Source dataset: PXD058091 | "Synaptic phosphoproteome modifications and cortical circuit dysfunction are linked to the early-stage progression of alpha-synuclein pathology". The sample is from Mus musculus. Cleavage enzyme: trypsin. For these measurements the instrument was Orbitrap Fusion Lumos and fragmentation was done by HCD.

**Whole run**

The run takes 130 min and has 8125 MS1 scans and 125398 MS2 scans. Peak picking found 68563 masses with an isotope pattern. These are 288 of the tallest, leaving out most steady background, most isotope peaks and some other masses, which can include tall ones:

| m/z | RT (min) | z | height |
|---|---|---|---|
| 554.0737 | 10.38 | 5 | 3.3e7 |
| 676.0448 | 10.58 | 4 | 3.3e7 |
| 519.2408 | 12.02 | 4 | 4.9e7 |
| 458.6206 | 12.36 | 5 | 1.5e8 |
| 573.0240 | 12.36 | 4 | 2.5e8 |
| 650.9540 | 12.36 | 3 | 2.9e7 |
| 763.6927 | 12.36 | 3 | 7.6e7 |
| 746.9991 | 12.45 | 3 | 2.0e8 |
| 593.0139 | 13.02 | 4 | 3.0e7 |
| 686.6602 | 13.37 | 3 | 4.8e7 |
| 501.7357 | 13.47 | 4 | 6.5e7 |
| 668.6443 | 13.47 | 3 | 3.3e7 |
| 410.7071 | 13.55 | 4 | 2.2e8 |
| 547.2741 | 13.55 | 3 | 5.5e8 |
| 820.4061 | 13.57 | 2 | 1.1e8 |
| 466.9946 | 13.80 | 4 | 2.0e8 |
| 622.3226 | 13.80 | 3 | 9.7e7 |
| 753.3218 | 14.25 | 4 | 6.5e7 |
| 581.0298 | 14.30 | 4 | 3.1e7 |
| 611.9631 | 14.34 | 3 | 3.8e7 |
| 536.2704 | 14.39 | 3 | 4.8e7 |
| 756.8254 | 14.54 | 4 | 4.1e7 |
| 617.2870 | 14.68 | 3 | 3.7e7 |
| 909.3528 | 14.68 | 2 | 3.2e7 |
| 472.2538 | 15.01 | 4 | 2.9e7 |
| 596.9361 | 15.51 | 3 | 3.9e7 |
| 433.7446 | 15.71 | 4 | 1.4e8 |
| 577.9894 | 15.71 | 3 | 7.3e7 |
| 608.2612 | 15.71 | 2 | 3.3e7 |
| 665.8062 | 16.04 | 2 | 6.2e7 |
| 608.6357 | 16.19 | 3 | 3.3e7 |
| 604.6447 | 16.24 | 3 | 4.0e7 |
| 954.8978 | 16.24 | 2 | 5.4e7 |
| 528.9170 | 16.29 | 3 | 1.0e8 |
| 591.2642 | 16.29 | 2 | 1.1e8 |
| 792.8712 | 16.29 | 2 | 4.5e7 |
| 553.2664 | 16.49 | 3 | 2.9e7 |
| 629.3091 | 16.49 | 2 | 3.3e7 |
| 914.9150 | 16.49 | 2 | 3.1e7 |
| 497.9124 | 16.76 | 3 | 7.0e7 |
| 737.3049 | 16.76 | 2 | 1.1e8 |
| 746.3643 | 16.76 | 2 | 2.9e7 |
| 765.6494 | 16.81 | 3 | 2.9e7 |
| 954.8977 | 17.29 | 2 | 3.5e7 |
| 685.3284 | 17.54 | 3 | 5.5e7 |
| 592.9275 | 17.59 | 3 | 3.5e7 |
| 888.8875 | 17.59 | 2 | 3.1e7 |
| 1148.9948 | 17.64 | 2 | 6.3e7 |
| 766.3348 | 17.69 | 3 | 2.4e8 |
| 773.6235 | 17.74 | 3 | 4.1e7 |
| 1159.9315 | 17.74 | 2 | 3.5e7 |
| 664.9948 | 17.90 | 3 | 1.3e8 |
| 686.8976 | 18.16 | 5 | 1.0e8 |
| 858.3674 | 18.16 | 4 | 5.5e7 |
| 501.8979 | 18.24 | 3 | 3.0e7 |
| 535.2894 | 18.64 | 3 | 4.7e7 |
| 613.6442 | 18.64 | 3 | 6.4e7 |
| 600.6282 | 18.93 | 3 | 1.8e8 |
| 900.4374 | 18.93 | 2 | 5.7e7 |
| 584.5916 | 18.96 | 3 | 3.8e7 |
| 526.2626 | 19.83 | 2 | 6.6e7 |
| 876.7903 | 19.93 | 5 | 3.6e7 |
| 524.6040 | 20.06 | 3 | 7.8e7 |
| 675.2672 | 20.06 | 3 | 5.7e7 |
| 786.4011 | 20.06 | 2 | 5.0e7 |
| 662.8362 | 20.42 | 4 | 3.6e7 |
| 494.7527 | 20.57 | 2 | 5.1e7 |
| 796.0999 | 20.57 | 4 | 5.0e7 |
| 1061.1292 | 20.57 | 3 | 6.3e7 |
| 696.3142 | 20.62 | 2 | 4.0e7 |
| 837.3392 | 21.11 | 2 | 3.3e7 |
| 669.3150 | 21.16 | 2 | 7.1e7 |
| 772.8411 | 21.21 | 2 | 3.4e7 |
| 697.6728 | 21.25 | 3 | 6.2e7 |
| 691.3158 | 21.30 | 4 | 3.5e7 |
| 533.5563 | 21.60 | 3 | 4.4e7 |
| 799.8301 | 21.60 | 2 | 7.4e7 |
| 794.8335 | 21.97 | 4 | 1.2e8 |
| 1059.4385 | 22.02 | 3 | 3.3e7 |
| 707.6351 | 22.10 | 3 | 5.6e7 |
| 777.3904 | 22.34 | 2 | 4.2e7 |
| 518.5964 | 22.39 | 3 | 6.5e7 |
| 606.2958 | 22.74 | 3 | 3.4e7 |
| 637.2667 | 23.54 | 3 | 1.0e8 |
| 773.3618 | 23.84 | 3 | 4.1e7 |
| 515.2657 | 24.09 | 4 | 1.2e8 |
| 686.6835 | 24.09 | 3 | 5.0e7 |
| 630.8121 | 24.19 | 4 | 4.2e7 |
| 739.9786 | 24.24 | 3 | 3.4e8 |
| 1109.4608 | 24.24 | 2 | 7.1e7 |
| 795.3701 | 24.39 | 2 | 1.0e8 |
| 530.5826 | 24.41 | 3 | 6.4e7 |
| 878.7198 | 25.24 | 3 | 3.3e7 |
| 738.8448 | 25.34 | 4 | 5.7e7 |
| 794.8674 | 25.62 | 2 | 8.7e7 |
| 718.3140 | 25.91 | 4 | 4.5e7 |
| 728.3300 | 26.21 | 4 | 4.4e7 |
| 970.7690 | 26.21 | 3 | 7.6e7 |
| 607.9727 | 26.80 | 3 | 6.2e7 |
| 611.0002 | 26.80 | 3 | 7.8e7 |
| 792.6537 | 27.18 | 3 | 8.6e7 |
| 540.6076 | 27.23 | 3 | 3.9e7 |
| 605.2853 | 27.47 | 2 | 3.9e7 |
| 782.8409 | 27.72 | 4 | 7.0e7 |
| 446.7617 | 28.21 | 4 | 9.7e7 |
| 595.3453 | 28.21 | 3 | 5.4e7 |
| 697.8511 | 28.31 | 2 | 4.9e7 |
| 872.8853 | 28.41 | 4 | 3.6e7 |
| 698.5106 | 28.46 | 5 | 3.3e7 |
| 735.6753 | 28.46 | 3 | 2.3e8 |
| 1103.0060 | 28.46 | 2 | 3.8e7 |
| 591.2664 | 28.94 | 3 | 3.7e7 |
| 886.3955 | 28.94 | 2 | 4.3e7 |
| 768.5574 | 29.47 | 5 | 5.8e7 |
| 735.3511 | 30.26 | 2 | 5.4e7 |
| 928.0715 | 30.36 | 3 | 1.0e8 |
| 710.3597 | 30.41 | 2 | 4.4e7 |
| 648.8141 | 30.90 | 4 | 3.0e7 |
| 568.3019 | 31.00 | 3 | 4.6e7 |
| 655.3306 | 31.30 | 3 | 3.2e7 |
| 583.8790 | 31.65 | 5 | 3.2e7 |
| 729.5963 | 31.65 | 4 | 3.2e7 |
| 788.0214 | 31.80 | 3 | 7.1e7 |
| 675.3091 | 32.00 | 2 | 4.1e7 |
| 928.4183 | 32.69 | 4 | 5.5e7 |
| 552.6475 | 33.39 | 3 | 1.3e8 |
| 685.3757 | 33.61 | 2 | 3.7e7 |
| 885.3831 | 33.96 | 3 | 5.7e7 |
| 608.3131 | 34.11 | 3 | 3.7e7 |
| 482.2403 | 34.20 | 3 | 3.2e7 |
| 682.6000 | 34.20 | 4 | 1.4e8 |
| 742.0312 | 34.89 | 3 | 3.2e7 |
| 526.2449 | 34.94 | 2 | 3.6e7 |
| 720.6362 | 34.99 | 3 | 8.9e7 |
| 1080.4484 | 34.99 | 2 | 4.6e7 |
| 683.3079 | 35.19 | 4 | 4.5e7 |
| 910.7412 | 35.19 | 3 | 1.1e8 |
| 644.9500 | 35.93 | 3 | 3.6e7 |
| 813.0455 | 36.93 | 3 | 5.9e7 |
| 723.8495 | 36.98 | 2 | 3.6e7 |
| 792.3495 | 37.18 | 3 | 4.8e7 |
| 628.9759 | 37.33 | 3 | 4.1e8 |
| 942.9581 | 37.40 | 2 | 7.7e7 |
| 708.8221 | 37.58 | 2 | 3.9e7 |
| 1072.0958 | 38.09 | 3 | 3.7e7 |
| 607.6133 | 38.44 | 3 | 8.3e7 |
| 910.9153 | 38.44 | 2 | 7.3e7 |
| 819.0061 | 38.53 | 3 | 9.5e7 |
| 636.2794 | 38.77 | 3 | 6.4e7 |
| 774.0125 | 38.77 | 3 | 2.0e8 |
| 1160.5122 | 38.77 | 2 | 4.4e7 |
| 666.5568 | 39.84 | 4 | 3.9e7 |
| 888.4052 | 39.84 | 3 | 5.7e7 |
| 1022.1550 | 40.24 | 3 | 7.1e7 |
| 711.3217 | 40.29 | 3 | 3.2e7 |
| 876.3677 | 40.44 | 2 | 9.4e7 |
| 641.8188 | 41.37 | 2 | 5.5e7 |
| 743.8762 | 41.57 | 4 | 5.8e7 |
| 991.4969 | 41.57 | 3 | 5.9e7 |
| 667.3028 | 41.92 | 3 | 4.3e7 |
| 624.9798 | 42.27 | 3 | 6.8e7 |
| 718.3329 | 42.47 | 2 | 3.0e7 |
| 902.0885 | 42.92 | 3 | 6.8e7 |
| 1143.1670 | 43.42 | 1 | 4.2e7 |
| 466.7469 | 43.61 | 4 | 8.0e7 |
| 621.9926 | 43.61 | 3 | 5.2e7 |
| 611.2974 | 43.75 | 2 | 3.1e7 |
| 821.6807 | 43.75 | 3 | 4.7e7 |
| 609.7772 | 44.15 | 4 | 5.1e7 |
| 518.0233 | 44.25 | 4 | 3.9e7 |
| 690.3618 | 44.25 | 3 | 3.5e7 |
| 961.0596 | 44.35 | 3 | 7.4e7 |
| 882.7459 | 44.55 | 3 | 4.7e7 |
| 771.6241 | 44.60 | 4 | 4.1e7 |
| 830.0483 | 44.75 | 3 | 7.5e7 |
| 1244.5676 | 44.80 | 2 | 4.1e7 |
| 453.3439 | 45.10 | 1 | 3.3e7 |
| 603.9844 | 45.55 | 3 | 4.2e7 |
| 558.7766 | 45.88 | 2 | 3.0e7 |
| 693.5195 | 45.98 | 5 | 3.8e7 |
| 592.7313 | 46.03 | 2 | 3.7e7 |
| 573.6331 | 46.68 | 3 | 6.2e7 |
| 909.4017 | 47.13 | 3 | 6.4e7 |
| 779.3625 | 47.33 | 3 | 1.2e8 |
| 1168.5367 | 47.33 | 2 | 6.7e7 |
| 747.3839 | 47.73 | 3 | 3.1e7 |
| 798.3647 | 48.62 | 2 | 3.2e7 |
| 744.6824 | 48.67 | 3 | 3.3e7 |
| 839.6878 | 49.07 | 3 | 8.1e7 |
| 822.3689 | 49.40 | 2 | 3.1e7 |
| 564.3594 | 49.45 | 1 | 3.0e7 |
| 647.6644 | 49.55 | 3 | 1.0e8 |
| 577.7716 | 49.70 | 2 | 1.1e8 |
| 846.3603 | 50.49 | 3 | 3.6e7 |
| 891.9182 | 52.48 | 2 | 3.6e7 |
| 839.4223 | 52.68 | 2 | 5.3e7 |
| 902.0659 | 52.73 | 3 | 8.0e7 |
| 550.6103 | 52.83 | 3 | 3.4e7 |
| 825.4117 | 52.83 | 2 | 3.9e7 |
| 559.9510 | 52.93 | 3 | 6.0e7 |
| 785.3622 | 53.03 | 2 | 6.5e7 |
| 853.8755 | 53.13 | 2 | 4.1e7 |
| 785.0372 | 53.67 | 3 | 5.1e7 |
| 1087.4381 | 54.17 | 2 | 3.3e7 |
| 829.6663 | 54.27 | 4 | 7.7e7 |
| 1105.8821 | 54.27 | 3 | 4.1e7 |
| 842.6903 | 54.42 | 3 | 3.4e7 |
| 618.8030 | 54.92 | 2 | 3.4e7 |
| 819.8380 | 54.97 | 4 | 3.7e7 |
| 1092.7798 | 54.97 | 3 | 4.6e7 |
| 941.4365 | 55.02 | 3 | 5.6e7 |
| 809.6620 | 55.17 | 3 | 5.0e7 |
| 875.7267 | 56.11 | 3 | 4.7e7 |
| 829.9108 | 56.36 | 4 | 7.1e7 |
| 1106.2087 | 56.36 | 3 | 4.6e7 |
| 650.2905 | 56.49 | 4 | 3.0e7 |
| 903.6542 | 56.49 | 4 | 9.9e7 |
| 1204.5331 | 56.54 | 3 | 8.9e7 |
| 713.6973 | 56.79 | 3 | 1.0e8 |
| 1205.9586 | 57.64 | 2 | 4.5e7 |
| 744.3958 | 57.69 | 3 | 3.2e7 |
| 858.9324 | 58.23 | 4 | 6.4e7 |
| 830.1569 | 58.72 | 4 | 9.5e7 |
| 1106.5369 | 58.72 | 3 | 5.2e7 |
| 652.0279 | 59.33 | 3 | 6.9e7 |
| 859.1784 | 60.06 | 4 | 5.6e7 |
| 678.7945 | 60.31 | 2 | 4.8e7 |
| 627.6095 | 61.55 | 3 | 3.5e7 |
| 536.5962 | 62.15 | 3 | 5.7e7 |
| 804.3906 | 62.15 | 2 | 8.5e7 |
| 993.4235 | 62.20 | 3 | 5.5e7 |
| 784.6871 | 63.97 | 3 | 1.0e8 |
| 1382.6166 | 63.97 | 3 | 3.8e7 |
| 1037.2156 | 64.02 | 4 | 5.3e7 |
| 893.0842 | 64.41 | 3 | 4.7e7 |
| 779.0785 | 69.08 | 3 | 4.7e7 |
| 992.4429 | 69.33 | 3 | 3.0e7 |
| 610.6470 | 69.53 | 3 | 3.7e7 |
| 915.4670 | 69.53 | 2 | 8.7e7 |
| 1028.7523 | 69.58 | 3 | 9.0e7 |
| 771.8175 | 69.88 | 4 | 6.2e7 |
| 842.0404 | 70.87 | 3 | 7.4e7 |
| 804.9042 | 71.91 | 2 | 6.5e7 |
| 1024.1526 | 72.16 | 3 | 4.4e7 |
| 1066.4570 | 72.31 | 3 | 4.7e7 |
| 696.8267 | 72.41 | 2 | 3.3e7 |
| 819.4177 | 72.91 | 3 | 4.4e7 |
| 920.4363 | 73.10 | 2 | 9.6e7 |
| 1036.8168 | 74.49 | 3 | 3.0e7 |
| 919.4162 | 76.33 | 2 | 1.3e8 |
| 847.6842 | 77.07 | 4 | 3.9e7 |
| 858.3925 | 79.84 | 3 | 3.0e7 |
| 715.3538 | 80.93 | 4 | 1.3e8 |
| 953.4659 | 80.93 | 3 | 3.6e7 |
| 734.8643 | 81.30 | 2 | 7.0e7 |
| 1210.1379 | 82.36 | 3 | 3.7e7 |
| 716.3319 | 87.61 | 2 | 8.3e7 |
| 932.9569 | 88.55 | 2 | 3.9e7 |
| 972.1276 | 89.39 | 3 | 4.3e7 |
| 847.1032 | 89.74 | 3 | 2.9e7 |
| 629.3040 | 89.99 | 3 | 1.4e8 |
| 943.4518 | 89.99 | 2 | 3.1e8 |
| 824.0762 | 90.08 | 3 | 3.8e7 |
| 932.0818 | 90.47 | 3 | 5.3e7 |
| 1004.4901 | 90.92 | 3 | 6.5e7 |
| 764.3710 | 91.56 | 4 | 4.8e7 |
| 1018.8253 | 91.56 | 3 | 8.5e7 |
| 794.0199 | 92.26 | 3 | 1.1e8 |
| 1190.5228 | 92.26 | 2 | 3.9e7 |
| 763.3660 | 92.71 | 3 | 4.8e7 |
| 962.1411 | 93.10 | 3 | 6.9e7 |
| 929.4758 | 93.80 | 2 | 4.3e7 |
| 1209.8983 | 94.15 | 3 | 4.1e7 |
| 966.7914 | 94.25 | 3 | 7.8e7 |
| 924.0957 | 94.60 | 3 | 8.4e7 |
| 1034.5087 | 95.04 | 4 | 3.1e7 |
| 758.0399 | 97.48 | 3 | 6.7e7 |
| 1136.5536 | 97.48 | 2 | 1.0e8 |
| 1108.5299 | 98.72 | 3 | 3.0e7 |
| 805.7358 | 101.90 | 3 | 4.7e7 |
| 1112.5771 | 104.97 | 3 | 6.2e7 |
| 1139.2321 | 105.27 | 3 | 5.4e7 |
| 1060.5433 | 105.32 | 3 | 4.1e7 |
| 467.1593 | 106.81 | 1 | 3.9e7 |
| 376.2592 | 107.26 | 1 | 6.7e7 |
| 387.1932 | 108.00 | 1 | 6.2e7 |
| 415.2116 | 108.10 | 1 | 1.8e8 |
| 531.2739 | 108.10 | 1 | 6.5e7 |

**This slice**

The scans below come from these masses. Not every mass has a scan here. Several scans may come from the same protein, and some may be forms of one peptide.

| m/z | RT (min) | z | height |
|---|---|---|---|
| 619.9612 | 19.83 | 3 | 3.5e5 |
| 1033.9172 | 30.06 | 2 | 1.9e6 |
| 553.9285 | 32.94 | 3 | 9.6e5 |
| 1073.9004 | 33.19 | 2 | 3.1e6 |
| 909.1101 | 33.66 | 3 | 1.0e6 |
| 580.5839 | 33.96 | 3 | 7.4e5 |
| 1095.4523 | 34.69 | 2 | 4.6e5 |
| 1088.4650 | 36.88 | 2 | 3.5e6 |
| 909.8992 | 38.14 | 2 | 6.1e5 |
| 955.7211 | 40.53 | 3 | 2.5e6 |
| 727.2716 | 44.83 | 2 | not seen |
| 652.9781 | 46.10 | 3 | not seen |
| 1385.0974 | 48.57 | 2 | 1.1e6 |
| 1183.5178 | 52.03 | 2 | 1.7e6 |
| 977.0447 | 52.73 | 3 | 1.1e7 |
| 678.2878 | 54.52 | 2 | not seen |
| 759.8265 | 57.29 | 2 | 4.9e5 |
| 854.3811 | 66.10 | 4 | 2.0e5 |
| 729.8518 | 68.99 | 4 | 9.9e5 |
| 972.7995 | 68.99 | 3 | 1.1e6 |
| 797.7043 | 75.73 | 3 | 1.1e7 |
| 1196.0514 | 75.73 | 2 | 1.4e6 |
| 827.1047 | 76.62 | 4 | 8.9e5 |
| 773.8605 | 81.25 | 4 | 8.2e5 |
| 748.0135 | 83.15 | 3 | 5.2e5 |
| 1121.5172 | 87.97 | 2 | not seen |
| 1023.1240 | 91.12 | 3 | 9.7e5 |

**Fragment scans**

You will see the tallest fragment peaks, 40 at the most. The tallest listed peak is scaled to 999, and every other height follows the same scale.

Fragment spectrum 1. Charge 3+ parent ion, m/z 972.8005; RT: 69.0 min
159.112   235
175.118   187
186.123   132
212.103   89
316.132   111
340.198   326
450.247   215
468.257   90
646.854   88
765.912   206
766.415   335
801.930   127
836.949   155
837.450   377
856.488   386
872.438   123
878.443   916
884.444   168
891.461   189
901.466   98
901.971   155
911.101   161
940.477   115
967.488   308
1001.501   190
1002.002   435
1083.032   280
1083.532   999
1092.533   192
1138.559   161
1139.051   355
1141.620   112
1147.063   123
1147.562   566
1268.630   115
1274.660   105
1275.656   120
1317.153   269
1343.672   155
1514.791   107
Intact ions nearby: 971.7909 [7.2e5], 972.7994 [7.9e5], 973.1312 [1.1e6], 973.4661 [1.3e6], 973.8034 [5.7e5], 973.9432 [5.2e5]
Annotation: {"175.118": "y1+", "891.461": "y8+", "765.912": "y14++", "836.949": "y16++", "901.466": "y17++", "1274.660": "y11-NH3+", "1001.501": "y19-H3PO4++", "1083.032": "y20-H3PO4++", "1147.063": "y21-H3PO4++", "159.112": "a2+", "766.415": "y14++ isotope", "901.971": "y17++ isotope", "1002.002": "y19-H3PO4++ isotope", "1275.656": "y11-NH3+ isotope"}
Assignment: SVPGGKQYS[Phospho]MEAAPAAPFRPSQGFLSR (prob. 90%)

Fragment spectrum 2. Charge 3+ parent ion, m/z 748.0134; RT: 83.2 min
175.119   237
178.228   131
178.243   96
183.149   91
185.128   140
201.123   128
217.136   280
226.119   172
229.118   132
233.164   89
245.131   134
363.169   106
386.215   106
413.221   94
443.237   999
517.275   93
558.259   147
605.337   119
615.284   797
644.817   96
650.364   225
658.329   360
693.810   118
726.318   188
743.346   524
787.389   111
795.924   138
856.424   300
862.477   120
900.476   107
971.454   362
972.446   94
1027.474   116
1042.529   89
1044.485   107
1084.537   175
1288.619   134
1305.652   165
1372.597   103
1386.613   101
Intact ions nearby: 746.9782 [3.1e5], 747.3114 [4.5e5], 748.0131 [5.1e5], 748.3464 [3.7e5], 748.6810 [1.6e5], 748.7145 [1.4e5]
Annotation: {"175.119": "y1+", "386.215": "y4+", "443.237": "y5+", "558.259": "y6+", "615.284": "y7+", "743.346": "y8+", "856.424": "y9+", "971.454": "y10+", "1084.537": "y11+", "245.131": "b2+", "1386.613": "b12+", "693.810": "b12++", "726.318": "y8-NH3+", "363.169": "y8-H2O++", "413.221": "b4-H3PO4+", "1288.619": "b12-H3PO4+", "644.817": "b12-H3PO4++", "217.136": "a2+", "201.123": "LD-CO internal", "229.118": "LD internal"}
Assignment: MLS[Phospho]VN[Deamidated]KSVSMLDLQGDGPGGR (prob. 90%)

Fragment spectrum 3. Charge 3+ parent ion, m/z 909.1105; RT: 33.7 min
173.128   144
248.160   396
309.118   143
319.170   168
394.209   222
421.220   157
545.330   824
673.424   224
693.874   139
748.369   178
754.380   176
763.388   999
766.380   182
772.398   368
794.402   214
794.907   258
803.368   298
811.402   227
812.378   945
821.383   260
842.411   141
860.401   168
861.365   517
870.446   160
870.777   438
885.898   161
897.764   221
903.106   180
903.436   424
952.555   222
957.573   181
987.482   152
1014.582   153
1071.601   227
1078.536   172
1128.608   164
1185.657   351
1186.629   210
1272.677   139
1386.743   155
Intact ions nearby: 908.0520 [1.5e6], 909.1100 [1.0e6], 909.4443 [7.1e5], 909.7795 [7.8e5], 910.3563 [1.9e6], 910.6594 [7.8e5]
Annotation: {"248.160": "y2+", "545.330": "y5+", "673.424": "y6+", "957.573": "y10+", "1014.582": "y11+", "1071.601": "y12+", "1185.657": "y14+", "1272.677": "y15+", "1386.743": "y17+", "693.874": "y17++", "794.402": "y20++", "987.482": "y24++", "903.106": "precursor-H2O+++", "903.436": "precursor-NH3+++", "794.907": "y20++ isotope"}
Assignment: QQS[Phospho]LSKEGSIGGSGGSGGGGGGGLKPSITK (prob. 45%); QQSLS[Phospho]KEGSIGGSGGSGGGGGGGLKPSITK (prob. 35%); QQSLSKEGS[Phospho]IGGSGGSGGGGGGGLKPSITK (prob. 5%)

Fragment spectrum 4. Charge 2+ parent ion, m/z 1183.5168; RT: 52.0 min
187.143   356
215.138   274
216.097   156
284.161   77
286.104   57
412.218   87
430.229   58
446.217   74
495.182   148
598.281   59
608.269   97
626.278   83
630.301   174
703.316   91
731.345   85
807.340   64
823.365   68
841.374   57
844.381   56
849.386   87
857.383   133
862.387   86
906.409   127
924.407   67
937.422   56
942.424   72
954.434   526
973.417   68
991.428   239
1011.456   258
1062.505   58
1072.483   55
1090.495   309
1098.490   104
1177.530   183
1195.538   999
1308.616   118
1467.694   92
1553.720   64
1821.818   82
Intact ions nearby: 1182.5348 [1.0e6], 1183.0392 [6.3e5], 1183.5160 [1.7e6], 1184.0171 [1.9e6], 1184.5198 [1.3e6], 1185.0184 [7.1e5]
Annotation: {"703.316": "y6+", "857.383": "y8+", "954.434": "y9+", "1011.456": "y10+", "1098.490": "y11+", "1195.538": "y12+", "598.281": "y12++", "1308.616": "y13+", "1553.720": "y16+", "215.138": "b2+", "430.229": "b4+", "1177.530": "y12-H2O+", "284.161": "b3-H2O+", "412.218": "b4-H2O+", "942.424": "b19-H2O++", "187.143": "a2+", "216.097": "SQ internal"}
Assignment: TLSQSS[Phospho]ESGTLPSGPPGHTMEVS (prob. 45%); TLSQS[Phospho]SESGTLPSGPPGHTMEVS (prob. 35%)

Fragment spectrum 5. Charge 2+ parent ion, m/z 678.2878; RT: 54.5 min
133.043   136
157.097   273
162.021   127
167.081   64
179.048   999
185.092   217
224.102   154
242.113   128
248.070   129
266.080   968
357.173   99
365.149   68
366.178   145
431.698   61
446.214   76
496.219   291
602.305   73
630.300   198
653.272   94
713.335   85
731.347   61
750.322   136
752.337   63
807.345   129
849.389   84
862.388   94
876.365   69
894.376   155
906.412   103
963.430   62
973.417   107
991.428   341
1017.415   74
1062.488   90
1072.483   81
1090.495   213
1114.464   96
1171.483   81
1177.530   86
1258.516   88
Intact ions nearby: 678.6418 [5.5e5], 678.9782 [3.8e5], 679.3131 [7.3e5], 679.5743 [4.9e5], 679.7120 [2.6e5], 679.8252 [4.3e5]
Annotation: {"179.048": "y1+", "266.080": "y2+", "365.149": "y3+", "1017.415": "y9+", "1114.464": "y10+", "1171.483": "y11+", "1258.516": "y12+", "185.092": "b2+", "242.113": "b3+", "630.300": "b7+", "731.347": "b8+", "366.178": "b8++", "862.388": "b9+", "431.698": "b9++", "991.428": "b10+", "496.219": "b10++", "1090.495": "b11+", "1177.530": "b12+", "248.070": "y2-H2O+", "167.081": "b2-H2O+", "224.102": "b3-H2O+", "713.335": "b8-H2O+", "357.173": "b8-H2O++", "973.417": "b10-H2O+", "1072.483": "b11-H2O+", "157.097": "a2+", "602.305": "a7+", "963.430": "a10+", "653.272": "PGHTME internal", "133.043": "imm(C(cam))"}
Assignment: PSGPPGHTMEVSC[Carbamidomethyl] (prob. 99%)

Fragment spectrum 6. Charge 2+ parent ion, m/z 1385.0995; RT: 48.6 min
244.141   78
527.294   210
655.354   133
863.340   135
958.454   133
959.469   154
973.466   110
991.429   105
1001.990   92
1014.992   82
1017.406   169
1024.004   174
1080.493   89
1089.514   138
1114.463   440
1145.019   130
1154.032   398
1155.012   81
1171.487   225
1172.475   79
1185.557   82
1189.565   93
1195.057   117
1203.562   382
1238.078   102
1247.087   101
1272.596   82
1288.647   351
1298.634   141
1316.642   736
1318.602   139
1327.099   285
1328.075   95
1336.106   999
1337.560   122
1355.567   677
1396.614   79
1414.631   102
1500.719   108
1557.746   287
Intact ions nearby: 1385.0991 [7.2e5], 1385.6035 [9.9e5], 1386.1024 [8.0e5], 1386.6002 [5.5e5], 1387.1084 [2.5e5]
Relative to scan 5, this peptide measures about 1413.62 Da heavier. Recurring here: scan 5's y9+, y10+ and y11+.
Annotation: {"863.340": "y7+", "1017.406": "y9+", "1114.463": "y10+", "1171.487": "y11+", "1355.567": "y13+", "244.141": "b2+", "1414.631": "b13+", "1337.560": "y13-H2O+", "527.294": "b5-H3PO4+", "655.354": "b6-H3PO4+", "958.454": "b9-H3PO4+", "1203.562": "b12-H3PO4+", "1316.642": "b13-H3PO4+", "1396.614": "b13-H2O+", "1500.719": "b15-H3PO4+", "1557.746": "b16-H3PO4+", "973.466": "b20-H3PO4++", "1024.004": "b21-H3PO4++", "1089.514": "b22-H3PO4++", "1154.032": "b23-H3PO4++", "1247.087": "b25-H3PO4++", "1336.106": "precursor-H3PO4++"}
Assignment: SRTLS[Phospho]QSSESGTLPSGPPGHTMEVSC[Carbamidomethyl] (prob. 55%); SRT[Phospho]LSQSSESGTLPSGPPGHTMEVSC[Carbamidomethyl] (prob. 20%); S[Phospho]RTLSQSSESGTLPSGPPGHTMEVSC[Carbamidomethyl] (prob. 15%)

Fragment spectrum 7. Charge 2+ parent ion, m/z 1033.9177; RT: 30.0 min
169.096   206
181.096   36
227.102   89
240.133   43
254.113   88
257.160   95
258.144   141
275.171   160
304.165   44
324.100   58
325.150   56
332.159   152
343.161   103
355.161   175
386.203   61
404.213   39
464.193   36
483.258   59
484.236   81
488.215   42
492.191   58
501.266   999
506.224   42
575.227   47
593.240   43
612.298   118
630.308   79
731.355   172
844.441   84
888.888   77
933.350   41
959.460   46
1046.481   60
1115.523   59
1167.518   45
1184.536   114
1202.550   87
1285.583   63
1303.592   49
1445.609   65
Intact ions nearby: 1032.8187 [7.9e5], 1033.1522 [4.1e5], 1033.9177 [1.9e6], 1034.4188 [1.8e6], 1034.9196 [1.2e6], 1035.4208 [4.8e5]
Annotation: {"275.171": "y2+", "404.213": "y3+", "501.266": "y4+", "630.308": "y5+", "731.355": "y6+", "844.441": "y7+", "959.460": "y8+", "343.161": "b4+", "506.224": "b5+", "257.160": "y2-H2O+", "258.144": "y2-NH3+", "386.203": "y3-H2O+", "483.258": "y4-H2O+", "484.236": "y4-NH3+", "612.298": "y5-H2O+", "1115.523": "y10-H3PO4+", "1202.550": "y11-H3PO4+", "1303.592": "y12-H3PO4+", "254.113": "b3-H2O+", "325.150": "b4-H2O+", "488.215": "b5-H2O+", "169.096": "PA internal", "227.102": "EP internal", "324.100": "YC[Carbamidomethyl] internal", "332.159": "PAY internal", "355.161": "PEQ internal", "492.191": "PAYC[Carbamidomethyl] internal", "593.240": "PAYC[Carbamidomethyl]T internal"}
Assignment: SSPAYC[Carbamidomethyl]TSS[Phospho]SDITEPEQK (prob. 55%); SSPAYC[Carbamidomethyl]TS[Phospho]SSDITEPEQK (prob. 20%); SSPAYC[Carbamidomethyl]TSSS[Phospho]DITEPEQK (prob. 20%)

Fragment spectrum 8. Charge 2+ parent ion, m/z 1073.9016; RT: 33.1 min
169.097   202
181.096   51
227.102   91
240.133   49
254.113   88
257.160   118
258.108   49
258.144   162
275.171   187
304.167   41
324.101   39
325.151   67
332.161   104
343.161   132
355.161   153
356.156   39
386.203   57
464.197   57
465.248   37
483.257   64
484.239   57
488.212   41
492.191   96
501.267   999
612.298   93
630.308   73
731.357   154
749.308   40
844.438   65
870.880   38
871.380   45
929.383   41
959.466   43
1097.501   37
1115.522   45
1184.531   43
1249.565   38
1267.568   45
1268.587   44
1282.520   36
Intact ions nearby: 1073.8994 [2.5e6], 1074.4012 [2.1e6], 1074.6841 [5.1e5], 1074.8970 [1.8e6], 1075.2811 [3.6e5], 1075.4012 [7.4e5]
Annotation: {"275.171": "y2+", "501.267": "y4+", "630.308": "y5+", "731.357": "y6+", "844.438": "y7+", "959.466": "y8+", "343.161": "b4+", "257.160": "y2-H2O+", "258.144": "y2-NH3+", "386.203": "y3-H2O+", "483.257": "y4-H2O+", "484.239": "y4-NH3+", "612.298": "y5-H2O+", "1115.522": "y10-H3PO4+", "1282.520": "y11-H3PO4+", "254.113": "b3-H2O+", "325.151": "b4-H2O+", "488.212": "b5-H2O+", "169.097": "PA internal", "227.102": "EP internal", "258.108": "EQ internal", "324.101": "YC[Carbamidomethyl] internal", "332.161": "PAY internal", "355.161": "PEQ internal", "492.191": "PAYC[Carbamidomethyl] internal"}
Assignment: SSPAYC[Carbamidomethyl]TS[Phospho]S[Phospho]SDITEPEQK (prob. 35%); SSPAYC[Carbamidomethyl]TS[Phospho]SS[Phospho]DITEPEQK (prob. 30%); SS[Phospho]PAYC[Carbamidomethyl]TSS[Phospho]SDITEPEQK (prob. 10%); SS[Phospho]PAYC[Carbamidomethyl]TSSS[Phospho]DITEPEQK (prob. 10%)

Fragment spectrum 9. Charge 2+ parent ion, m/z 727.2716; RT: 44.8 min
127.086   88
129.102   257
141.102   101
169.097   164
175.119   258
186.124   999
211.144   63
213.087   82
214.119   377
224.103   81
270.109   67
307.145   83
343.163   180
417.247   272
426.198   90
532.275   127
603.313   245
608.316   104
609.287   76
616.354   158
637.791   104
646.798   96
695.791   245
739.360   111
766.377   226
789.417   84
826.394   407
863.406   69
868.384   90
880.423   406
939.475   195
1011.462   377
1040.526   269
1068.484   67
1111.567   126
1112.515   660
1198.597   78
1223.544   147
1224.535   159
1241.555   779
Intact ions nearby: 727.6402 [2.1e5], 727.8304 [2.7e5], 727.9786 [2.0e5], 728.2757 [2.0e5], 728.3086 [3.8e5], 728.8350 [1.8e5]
Annotation: {"175.119": "y1+", "868.384": "y7-CH4SO+", "224.103": "b3-H3PO4+", "127.086": "a2+"}
Assignment: GPS[Phospho]AEM[Oxidation]QGYMMR (prob. 40%); GPS[Phospho]AEMQGYM[Oxidation]MR (prob. 10%); GPS[Phospho]AEMQGYMM[Oxidation]R (prob. 10%)
Probably co-isolated: NVETMNYADIER, 2+, precursor 727.83. Ions: b2+ 214.119, b3+ 343.163, y3+ 417.247, y4+ 532.275, y5+ 603.313, y6+ 766.377, y8+ 1011.462, y10+ 1241.555

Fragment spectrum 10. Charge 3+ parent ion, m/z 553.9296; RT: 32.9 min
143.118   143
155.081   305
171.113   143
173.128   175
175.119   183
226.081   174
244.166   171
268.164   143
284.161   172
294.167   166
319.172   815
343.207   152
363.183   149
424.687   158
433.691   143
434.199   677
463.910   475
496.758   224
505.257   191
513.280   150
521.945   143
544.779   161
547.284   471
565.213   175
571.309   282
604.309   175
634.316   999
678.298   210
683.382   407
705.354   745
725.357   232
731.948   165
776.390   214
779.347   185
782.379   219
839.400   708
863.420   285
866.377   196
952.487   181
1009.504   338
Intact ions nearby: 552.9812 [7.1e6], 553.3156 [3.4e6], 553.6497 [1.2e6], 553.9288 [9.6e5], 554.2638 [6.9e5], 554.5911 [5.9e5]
Annotation: {"175.119": "y1+", "319.172": "y3+", "434.199": "y4+", "547.284": "y5+", "634.316": "y6+", "705.354": "y7+", "776.390": "y8+", "863.420": "y9+", "565.213": "b5-H2O+", "678.298": "b6-H2O+", "779.347": "b7-H2O+", "866.377": "b8-H2O+", "433.691": "b8-H2O++"}
Assignment: SRT[Phospho]ASLTSAASIDGSR (prob. 45%); S[Phospho]RTASLTSAASIDGSR (prob. 40%); SRTAS[Phospho]LTSAASIDGSR (prob. 15%)

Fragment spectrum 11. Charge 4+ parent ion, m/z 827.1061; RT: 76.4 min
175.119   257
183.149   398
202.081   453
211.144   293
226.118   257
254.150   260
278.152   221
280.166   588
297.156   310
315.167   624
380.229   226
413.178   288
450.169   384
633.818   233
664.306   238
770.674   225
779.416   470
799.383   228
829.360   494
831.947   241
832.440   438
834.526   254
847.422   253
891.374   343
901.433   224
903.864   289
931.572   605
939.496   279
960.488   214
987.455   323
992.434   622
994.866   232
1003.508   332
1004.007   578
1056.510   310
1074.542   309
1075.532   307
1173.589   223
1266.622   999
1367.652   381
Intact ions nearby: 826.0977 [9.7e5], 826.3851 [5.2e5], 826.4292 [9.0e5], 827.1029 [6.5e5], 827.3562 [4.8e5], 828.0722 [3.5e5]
Annotation: {"829.360": "b6+", "992.434": "b7+", "901.433": "b16++"}
Assignment: HFTEQWYPVTLPTGSGGSGGMGSGGGGGSGGGS[Phospho]GGK (prob. 20%); HFTEQWYPVTLPTGSGGSGGMGSGGGGGS[Phospho]GGGSGGK (prob. 20%); HFTEQWYPVTLPTGSGGSGGMGS[Phospho]GGGGGSGGGSGGK (prob. 5%); HFTEQWYPVT[Phospho]LPTGSGGSGGMGSGGGGGSGGGSGGK (prob. 5%)

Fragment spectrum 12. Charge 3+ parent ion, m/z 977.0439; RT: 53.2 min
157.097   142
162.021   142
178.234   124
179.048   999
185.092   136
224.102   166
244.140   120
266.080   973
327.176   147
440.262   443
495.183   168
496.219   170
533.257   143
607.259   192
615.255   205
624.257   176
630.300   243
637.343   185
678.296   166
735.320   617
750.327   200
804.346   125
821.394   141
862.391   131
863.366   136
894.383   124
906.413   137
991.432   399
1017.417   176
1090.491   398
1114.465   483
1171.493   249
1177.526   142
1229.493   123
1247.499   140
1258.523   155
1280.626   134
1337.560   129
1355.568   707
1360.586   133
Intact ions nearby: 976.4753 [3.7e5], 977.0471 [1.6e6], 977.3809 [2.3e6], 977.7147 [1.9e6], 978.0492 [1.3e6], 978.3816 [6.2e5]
Annotation: {"179.048": "y1+", "266.080": "y2+", "1017.417": "y9+", "1114.465": "y10+", "1171.493": "y11+", "1258.523": "y12+", "1355.568": "y13+", "678.296": "y13++", "244.140": "b2+", "1337.560": "y13-H2O+", "327.176": "b3-H3PO4+", "440.262": "b4-H3PO4+", "607.259": "b5-H3PO4+", "735.320": "b6-H3PO4+", "495.183": "b8-H3PO4++", "157.097": "PS-CO internal", "185.092": "PS internal"}
Assignment: SRT[Phospho]LS[Phospho]QS[Phospho]SESGTLPSGPPGHTMEVSC[Carbamidomethyl] (prob. 20%); SRT[Phospho]LS[Phospho]QSS[Phospho]ESGTLPSGPPGHTMEVSC[Carbamidomethyl] (prob. 15%); SRT[Phospho]LS[Phospho]QSSES[Phospho]GTLPSGPPGHTMEVSC[Carbamidomethyl] (prob. 15%); SRT[Phospho]LS[Phospho]QSSESGT[Phospho]LPSGPPGHTMEVSC[Carbamidomethyl] (prob. 15%)

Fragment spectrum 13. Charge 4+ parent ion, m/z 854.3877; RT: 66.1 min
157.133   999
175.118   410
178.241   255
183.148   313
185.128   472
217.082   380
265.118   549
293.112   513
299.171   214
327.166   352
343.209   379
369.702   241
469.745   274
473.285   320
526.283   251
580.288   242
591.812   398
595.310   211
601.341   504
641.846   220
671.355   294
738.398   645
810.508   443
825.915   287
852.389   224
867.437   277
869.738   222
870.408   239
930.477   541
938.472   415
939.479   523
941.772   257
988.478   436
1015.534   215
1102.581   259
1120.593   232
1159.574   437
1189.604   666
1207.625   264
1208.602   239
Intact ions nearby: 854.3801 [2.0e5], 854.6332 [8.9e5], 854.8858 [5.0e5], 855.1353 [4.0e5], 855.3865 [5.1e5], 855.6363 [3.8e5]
Annotation: {"175.118": "y1+", "473.285": "y4+", "601.341": "y5+", "738.398": "y6+", "369.702": "y6++", "867.437": "y7+", "938.472": "y8+", "469.745": "y8++", "526.283": "y9++", "988.478": "y17++", "185.128": "b2+", "1120.593": "y10-H3PO4+", "1207.625": "y11-H3PO4+", "939.479": "y17-H3PO4++", "157.133": "a2+", "217.082": "ES internal", "265.118": "YE-CO internal", "293.112": "YE internal", "299.171": "ANL internal", "671.355": "PIKC[Carbamidomethyl]TA internal"}
Assignment: ALYESEENC[Carbamidomethyl]EVDPIKC[Carbamidomethyl]TASS[Phospho]LAEHQANLR (prob. 40%); ALYESEENC[Carbamidomethyl]EVDPIKC[Carbamidomethyl]TAS[Phospho]SLAEHQANLR (prob. 35%); ALYESEENC[Carbamidomethyl]EVDPIKC[Carbamidomethyl]T[Phospho]ASSLAEHQANLR (prob. 15%)

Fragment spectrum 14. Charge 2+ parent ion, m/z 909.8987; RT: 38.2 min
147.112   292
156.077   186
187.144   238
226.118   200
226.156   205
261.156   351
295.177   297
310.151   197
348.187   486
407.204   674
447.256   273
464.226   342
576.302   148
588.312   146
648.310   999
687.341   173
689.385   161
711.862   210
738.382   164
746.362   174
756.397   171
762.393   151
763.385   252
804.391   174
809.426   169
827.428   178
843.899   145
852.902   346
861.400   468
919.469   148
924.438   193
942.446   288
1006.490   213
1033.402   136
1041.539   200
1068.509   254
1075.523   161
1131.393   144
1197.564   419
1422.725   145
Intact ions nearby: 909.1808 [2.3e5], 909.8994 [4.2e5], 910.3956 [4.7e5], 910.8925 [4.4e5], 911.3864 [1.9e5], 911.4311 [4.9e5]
Annotation: {"156.077": "y1+", "310.151": "y3+", "407.204": "y4+", "464.226": "y5+", "648.310": "y7+", "919.469": "y10+", "1006.490": "y11+"}
Assignment: T[Phospho]LSQSSESGTLPSGPPGH (prob. 30%); TLSQS[Phospho]SESGTLPSGPPGH (prob. 25%); TLS[Phospho]QSSESGTLPSGPPGH (prob. 20%); TLSQSS[Phospho]ESGTLPSGPPGH (prob. 15%)

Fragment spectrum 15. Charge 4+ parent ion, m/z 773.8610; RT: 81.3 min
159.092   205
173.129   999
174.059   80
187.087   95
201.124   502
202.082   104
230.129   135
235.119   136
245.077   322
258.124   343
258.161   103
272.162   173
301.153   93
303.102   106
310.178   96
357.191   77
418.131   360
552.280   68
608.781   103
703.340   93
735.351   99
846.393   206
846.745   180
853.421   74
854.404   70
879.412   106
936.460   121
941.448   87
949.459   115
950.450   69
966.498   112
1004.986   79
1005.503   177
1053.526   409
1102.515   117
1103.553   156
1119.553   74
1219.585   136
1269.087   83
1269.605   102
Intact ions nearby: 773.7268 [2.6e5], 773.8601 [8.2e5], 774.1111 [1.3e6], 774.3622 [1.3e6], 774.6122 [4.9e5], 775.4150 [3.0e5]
Annotation: {"310.178": "y2+", "853.421": "y6+", "966.498": "y7+", "1103.553": "y8+", "552.280": "y8++", "1102.515": "y18++", "735.351": "y18+++", "201.124": "b2+", "272.162": "b3+", "949.459": "y7-NH3+", "936.460": "y16-H3PO4++", "1004.986": "y17-H3PO4++", "1053.526": "y18-H3PO4++", "1269.087": "y22-H3PO4++", "1219.585": "b11-NH3+", "173.129": "a2+", "202.082": "SN internal", "230.129": "AW-CO internal", "235.119": "PH internal", "258.124": "AW internal", "301.153": "VSN internal", "159.092": "imm(W)"}
Assignment: TVAWVSNMPHLS[Phospho]ADIESAHIEREEYK (prob. 60%); TVAWVSNMPHLSADIES[Phospho]AHIEREEYK (prob. 30%)

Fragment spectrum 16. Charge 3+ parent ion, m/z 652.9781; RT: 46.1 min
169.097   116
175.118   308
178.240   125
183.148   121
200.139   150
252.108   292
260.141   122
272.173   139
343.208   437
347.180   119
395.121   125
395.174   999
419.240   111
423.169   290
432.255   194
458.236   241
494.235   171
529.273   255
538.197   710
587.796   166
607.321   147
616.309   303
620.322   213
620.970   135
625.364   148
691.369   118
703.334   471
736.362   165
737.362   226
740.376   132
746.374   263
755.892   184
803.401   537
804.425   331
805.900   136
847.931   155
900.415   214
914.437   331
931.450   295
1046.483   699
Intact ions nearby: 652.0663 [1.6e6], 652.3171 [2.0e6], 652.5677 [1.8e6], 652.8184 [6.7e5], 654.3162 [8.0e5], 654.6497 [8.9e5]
Annotation: {"175.118": "y1+", "419.240": "y3+", "740.376": "y6+", "803.401": "y14++", "395.174": "b7++", "691.369": "b7-H3PO4+", "620.322": "precursor-H3PO4+++"}
Assignment: AS[Phospho]IHRGSIPAM[Oxidation]SYAPFR (prob. 85%)

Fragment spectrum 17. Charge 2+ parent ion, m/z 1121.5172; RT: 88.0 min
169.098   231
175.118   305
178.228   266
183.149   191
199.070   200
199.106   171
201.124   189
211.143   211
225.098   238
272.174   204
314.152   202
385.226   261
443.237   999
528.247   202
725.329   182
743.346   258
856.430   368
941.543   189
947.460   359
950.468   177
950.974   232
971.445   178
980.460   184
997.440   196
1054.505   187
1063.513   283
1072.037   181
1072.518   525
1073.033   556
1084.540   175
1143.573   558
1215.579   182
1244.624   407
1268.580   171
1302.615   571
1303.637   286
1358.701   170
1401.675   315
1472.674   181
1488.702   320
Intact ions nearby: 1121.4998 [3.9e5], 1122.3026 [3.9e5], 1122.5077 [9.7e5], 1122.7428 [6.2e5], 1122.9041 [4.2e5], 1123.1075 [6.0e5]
Same neutral mass as scan 2, in a different charge state, but 5 min later. Recurring here: that scan's y1+, y5+, y8+, y9+, y10+ and y11+.
Annotation: {"175.118": "y1+", "443.237": "y5+", "743.346": "y8+", "856.430": "y9+", "971.445": "y10+", "1084.540": "y11+", "1215.579": "y12+", "1302.615": "y13+", "1401.675": "y14+", "1488.702": "y15+", "725.329": "y8-H2O+", "950.468": "y19-H3PO4++", "314.152": "b3-H3PO4+", "528.247": "b5-H3PO4+", "997.440": "b19-NH3++", "1072.518": "precursor-H3PO4++", "950.974": "y19-H3PO4++ isotope"}
Assignment: MLS[Phospho]VN[Deamidated]KSVSMLDLQGDGPGGR (prob. 90%)

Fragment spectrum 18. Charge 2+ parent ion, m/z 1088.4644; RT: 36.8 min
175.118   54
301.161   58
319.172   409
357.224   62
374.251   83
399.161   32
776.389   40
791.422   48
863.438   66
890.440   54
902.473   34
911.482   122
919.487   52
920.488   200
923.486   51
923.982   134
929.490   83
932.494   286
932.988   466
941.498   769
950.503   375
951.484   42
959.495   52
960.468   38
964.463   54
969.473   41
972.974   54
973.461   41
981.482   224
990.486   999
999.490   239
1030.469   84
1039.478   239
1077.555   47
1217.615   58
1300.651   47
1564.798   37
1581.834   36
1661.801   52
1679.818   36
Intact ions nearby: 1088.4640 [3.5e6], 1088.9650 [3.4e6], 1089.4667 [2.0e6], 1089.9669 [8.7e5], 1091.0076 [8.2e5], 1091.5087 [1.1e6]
Annotation: {"175.118": "y1+", "319.172": "y3+", "776.389": "y8+", "964.463": "y10+", "1077.555": "y11+", "357.224": "b3+", "301.161": "y3-H2O+", "1217.615": "y13-H3PO4+", "1039.478": "precursor-H3PO4++"}
Assignment: LSRS[Phospho]RT[Phospho]AS[Phospho]LTSAASIDGSR (prob. 45%); LS[Phospho]RS[Phospho]RTAS[Phospho]LTSAASIDGSR (prob. 20%); LS[Phospho]RSRT[Phospho]AS[Phospho]LTSAASIDGSR (prob. 10%); LS[Phospho]RS[Phospho]RT[Phospho]ASLTSAASIDGSR (prob. 5%)

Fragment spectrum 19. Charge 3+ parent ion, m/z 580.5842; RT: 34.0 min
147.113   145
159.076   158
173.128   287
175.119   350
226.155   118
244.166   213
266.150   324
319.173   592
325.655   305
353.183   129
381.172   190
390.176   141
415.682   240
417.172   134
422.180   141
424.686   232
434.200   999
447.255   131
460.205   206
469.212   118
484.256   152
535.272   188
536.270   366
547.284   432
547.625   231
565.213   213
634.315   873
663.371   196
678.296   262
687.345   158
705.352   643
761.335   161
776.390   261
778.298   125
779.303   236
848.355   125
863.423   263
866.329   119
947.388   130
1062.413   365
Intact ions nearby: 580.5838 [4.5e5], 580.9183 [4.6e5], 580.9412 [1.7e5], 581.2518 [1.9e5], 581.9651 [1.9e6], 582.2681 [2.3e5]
Annotation: {"175.119": "y1+", "319.173": "y3+", "434.200": "y4+", "547.284": "y5+", "634.315": "y6+", "705.352": "y7+", "353.183": "y7++", "776.390": "y8+", "863.423": "y9+", "417.172": "y4-NH3+", "687.345": "y7-H2O+", "565.213": "b5-H3PO4+", "678.296": "b6-H3PO4+", "390.176": "b7-H3PO4++", "469.212": "b9-H3PO4++", "159.076": "SA internal"}
Assignment: S[Phospho]RTAS[Phospho]LTSAASIDGSR (prob. 55%); S[Phospho]RT[Phospho]ASLTSAASIDGSR (prob. 25%); SRT[Phospho]AS[Phospho]LTSAASIDGSR (prob. 20%)

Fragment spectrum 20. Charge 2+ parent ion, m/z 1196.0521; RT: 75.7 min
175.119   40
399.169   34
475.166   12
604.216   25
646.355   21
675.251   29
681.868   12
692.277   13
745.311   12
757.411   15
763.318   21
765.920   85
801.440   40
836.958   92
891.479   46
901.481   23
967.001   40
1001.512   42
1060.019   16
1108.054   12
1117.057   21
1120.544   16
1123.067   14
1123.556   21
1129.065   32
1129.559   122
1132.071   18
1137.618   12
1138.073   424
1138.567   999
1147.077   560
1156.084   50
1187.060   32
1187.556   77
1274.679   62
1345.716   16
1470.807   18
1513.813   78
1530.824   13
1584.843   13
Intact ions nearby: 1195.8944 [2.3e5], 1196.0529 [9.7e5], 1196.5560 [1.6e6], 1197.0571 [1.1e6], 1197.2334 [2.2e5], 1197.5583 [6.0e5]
Relative to scan 1, this peptide measures about 525.29 Da lighter. Shared peaks include scan 1's y1+, y8+, y14++, y16++ and y17++.
Annotation: {"175.119": "y1+", "891.479": "y8+", "646.355": "y11++", "681.868": "y12++", "1530.824": "y14+", "765.920": "y14++", "801.440": "y15++", "836.958": "y16++", "901.481": "y17++", "967.001": "y18++", "1274.679": "y11-NH3+", "1345.716": "y12-NH3+", "1513.813": "y14-NH3+", "757.411": "y14-NH3++", "1584.843": "y15-NH3+", "1001.512": "y19-H3PO4++", "692.277": "b6-H3PO4+", "763.318": "b7-H3PO4+", "1060.019": "b20-H3PO4++", "1147.077": "precursor-H3PO4++", "1187.060": "precursor-H2O++", "1187.556": "precursor-NH3++"}
Assignment: QYS[Phospho]MEAAPAAPFRPSQGFLSR (prob. 99%)

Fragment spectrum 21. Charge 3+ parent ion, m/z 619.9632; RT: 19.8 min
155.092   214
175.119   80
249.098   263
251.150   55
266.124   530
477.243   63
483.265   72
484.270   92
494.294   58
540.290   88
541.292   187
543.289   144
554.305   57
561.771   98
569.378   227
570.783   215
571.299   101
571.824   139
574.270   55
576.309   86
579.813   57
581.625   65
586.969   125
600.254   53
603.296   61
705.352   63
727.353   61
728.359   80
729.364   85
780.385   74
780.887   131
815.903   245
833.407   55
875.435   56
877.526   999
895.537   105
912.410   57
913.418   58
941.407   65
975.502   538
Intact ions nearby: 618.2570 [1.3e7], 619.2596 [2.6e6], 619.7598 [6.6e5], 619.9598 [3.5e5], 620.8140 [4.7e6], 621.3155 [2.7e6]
Annotation: {"175.119": "y1+", "477.243": "y4+", "576.309": "y5+", "705.352": "y6+", "833.407": "y7+", "780.385": "y13-H3PO4++", "815.903": "y14-H3PO4++", "586.969": "precursor-H3PO4+++", "780.887": "y13-H3PO4++ isotope"}
Assignment: KALS[Phospho]RQEMQEVQSSR as its M+1 isotope (prob. 90%)

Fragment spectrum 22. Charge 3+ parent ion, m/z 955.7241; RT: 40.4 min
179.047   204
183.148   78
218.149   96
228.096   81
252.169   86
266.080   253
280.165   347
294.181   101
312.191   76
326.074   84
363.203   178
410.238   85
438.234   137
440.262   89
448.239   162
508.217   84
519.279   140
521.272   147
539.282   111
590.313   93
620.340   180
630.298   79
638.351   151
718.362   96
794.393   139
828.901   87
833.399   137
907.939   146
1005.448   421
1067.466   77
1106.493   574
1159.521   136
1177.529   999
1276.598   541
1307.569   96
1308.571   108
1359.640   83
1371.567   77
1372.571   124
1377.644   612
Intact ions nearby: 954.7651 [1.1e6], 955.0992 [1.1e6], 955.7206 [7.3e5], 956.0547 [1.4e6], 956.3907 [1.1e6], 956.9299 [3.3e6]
Annotation: {"179.047": "y1+", "266.080": "y2+", "1371.567": "y13+", "1307.569": "y13-CH4SO+", "440.262": "b4-H3PO4+", "1308.571": "y13-CH4SO+ isotope", "1372.571": "y13+ isotope"}
Assignment: S[Phospho]RTLS[Phospho]QSSESGTLPSGPPGHTM[Oxidation]EVSC[Carbamidomethyl] (prob. 10%); S[Phospho]RTLSQSSESGT[Phospho]LPSGPPGHTM[Oxidation]EVSC[Carbamidomethyl] (prob. 10%); S[Phospho]RTLSQS[Phospho]SESGTLPSGPPGHTM[Oxidation]EVSC[Carbamidomethyl] (prob. 5%); S[Phospho]RTLSQSS[Phospho]ESGTLPSGPPGHTM[Oxidation]EVSC[Carbamidomethyl] (prob. 5%)

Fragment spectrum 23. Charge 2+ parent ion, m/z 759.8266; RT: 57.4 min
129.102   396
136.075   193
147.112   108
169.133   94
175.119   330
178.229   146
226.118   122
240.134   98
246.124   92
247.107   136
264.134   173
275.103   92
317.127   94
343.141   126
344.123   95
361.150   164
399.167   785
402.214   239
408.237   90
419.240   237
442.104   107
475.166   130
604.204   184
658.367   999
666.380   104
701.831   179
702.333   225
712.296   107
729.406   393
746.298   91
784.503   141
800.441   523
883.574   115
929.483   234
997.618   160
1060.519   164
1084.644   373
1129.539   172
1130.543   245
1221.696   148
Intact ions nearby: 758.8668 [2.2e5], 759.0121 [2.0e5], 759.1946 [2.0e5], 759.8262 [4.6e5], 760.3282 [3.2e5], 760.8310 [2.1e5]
Annotation: {"175.119": "y1+", "419.240": "y3+", "658.367": "y6+", "729.406": "y7+", "800.441": "y8+", "929.483": "y9+", "1060.519": "y10+", "402.214": "y3-NH3+", "1129.539": "y11-H3PO4+", "275.103": "b2-NH3+", "361.150": "b3-H3PO4+", "442.104": "b3-NH3+", "264.134": "a2+", "240.134": "AAP internal", "136.075": "imm(Y)"}
Assignment: QYS[Phospho]MEAAPAAPFR (prob. 99%)

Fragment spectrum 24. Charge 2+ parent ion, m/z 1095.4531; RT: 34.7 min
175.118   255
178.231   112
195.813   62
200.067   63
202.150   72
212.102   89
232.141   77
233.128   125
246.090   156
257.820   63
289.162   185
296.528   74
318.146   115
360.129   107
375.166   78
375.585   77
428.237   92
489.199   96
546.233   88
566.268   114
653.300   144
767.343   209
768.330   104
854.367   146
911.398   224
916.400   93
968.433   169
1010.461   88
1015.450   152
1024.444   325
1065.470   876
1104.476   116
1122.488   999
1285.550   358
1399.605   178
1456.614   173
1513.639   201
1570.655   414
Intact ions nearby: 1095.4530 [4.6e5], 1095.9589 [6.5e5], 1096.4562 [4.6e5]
Annotation: {"175.118": "y1+", "232.141": "y2+", "289.162": "y3+", "566.268": "y6+", "653.300": "y7+", "767.343": "y9+", "854.367": "y10+", "911.398": "y11+", "1065.470": "y13+", "1122.488": "y14+", "1285.550": "y15+", "1399.605": "y16+", "1456.614": "y17+", "1513.639": "y18+", "1570.655": "y19+", "246.090": "b2+", "360.129": "b4+", "1104.476": "y14-H2O+", "212.102": "GGP internal", "318.146": "GPY internal", "375.166": "GGPY internal", "546.233": "PYGGGN internal"}
Assignment: NMGGPYGGGNYGPGGSGGSGGYGGR (prob. 99%)

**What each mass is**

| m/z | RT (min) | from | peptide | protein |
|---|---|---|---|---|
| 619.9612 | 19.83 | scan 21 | KALS[Phospho]RQEMQEVQSSR as its M+1 isotope | Hnrnpa2b1 |
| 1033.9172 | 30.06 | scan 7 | SSPAYC[Carbamidomethyl]TSS[Phospho]SDITEPEQK (site uncertain) | Syngap1 |
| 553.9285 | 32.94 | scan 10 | SRT[Phospho]ASLTSAASIDGSR (site uncertain) | Ndrg2 |
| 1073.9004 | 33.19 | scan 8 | SSPAYC[Carbamidomethyl]TS[Phospho]S[Phospho]SDITEPEQK (only a guess) | Syngap1, if the peptide is right |
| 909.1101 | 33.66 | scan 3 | QQS[Phospho]LSKEGSIGGSGGSGGGGGGGLKPSITK (site uncertain) | Syngap1 |
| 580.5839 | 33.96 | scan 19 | S[Phospho]RTAS[Phospho]LTSAASIDGSR (site uncertain) | Ndrg2 |
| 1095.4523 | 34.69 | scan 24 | NMGGPYGGGNYGPGGSGGSGGYGGR | Hnrnpa2b1 |
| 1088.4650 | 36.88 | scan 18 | LSRS[Phospho]RT[Phospho]AS[Phospho]LTSAASIDGSR (site uncertain) | Ndrg2 |
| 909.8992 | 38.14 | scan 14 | T[Phospho]LSQSSESGTLPSGPPGH (site uncertain) | Ndrg2 |
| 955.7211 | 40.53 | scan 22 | S[Phospho]RTLS[Phospho]QSSESGTLPSGPPGHTM[Oxidation]EVSC[Carbamidomethyl] (only a guess) | Ndrg2, if the peptide is right |
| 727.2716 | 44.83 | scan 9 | GPS[Phospho]AEM[Oxidation]QGYMMR (only a guess) | Syngap1, if the peptide is right |
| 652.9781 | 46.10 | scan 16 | AS[Phospho]IHRGSIPAM[Oxidation]SYAPFR | Syngap1 |
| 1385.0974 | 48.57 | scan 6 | SRTLS[Phospho]QSSESGTLPSGPPGHTMEVSC[Carbamidomethyl] (site uncertain) | Ndrg2 |
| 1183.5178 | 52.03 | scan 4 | TLSQSS[Phospho]ESGTLPSGPPGHTMEVS (only a guess) | Ndrg2, if the peptide is right |
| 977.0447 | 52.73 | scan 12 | SRT[Phospho]LS[Phospho]QS[Phospho]SESGTLPSGPPGHTMEVSC[Carbamidomethyl] (only a guess) | Ndrg2, if the peptide is right |
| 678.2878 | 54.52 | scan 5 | PSGPPGHTMEVSC[Carbamidomethyl] | Ndrg2 |
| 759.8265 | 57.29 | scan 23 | QYS[Phospho]MEAAPAAPFR | Syngap1 |
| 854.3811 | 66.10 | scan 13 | ALYESEENC[Carbamidomethyl]EVDPIKC[Carbamidomethyl]TASS[Phospho]LAEHQANLR (site uncertain) | Syngap1 |
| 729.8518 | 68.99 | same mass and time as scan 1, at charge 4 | SVPGGKQYS[Phospho]MEAAPAAPFRPSQGFLSR | Syngap1 |
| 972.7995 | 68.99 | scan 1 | SVPGGKQYS[Phospho]MEAAPAAPFRPSQGFLSR | Syngap1 |
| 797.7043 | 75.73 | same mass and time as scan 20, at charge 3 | QYS[Phospho]MEAAPAAPFRPSQGFLSR | Syngap1 |
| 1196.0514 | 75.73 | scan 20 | QYS[Phospho]MEAAPAAPFRPSQGFLSR | Syngap1 |
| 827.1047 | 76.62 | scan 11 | HFTEQWYPVTLPTGSGGSGGMGSGGGGGSGGGS[Phospho]GGK (only a guess) | Syngap1, if the peptide is right |
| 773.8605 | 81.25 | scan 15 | TVAWVSNMPHLS[Phospho]ADIESAHIEREEYK (site uncertain) | Syngap1 |
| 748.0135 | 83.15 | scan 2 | MLS[Phospho]VN[Deamidated]KSVSMLDLQGDGPGGR | Syngap1 |
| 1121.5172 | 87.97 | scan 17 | MLS[Phospho]VN[Deamidated]KSVSMLDLQGDGPGGR | Syngap1 |
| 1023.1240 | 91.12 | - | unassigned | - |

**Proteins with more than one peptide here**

- Scans 1, 2, 3, 7, 13, 15, 16, 17, 20 and 23: 9 peptides of Ras/Rap GTPase-activating protein SynGAP (Syngap1, F6SEU4). These scans cover residues 6-22, 109-135, 516-544, 816-854, 1103-1132 and 1151-1176 of its 1340 residues. Scans 8, 9 and 11 may belong here too.
- Scans 5, 6, 10, 14, 18 and 19: 5 peptides of Protein NDRG2 (Ndrg2, Q9QYG0). These scans cover residues 325-343 and 346-371 of its 371 residues. Scans 4, 12 and 22 may belong here too.
- Scans 21 and 24: 2 peptides of Heterogeneous nuclear ribonucleoproteins A2/B1 (Hnrnpa2b1, O88569). These scans cover residues 186-200 and 326-350 of its 353 residues.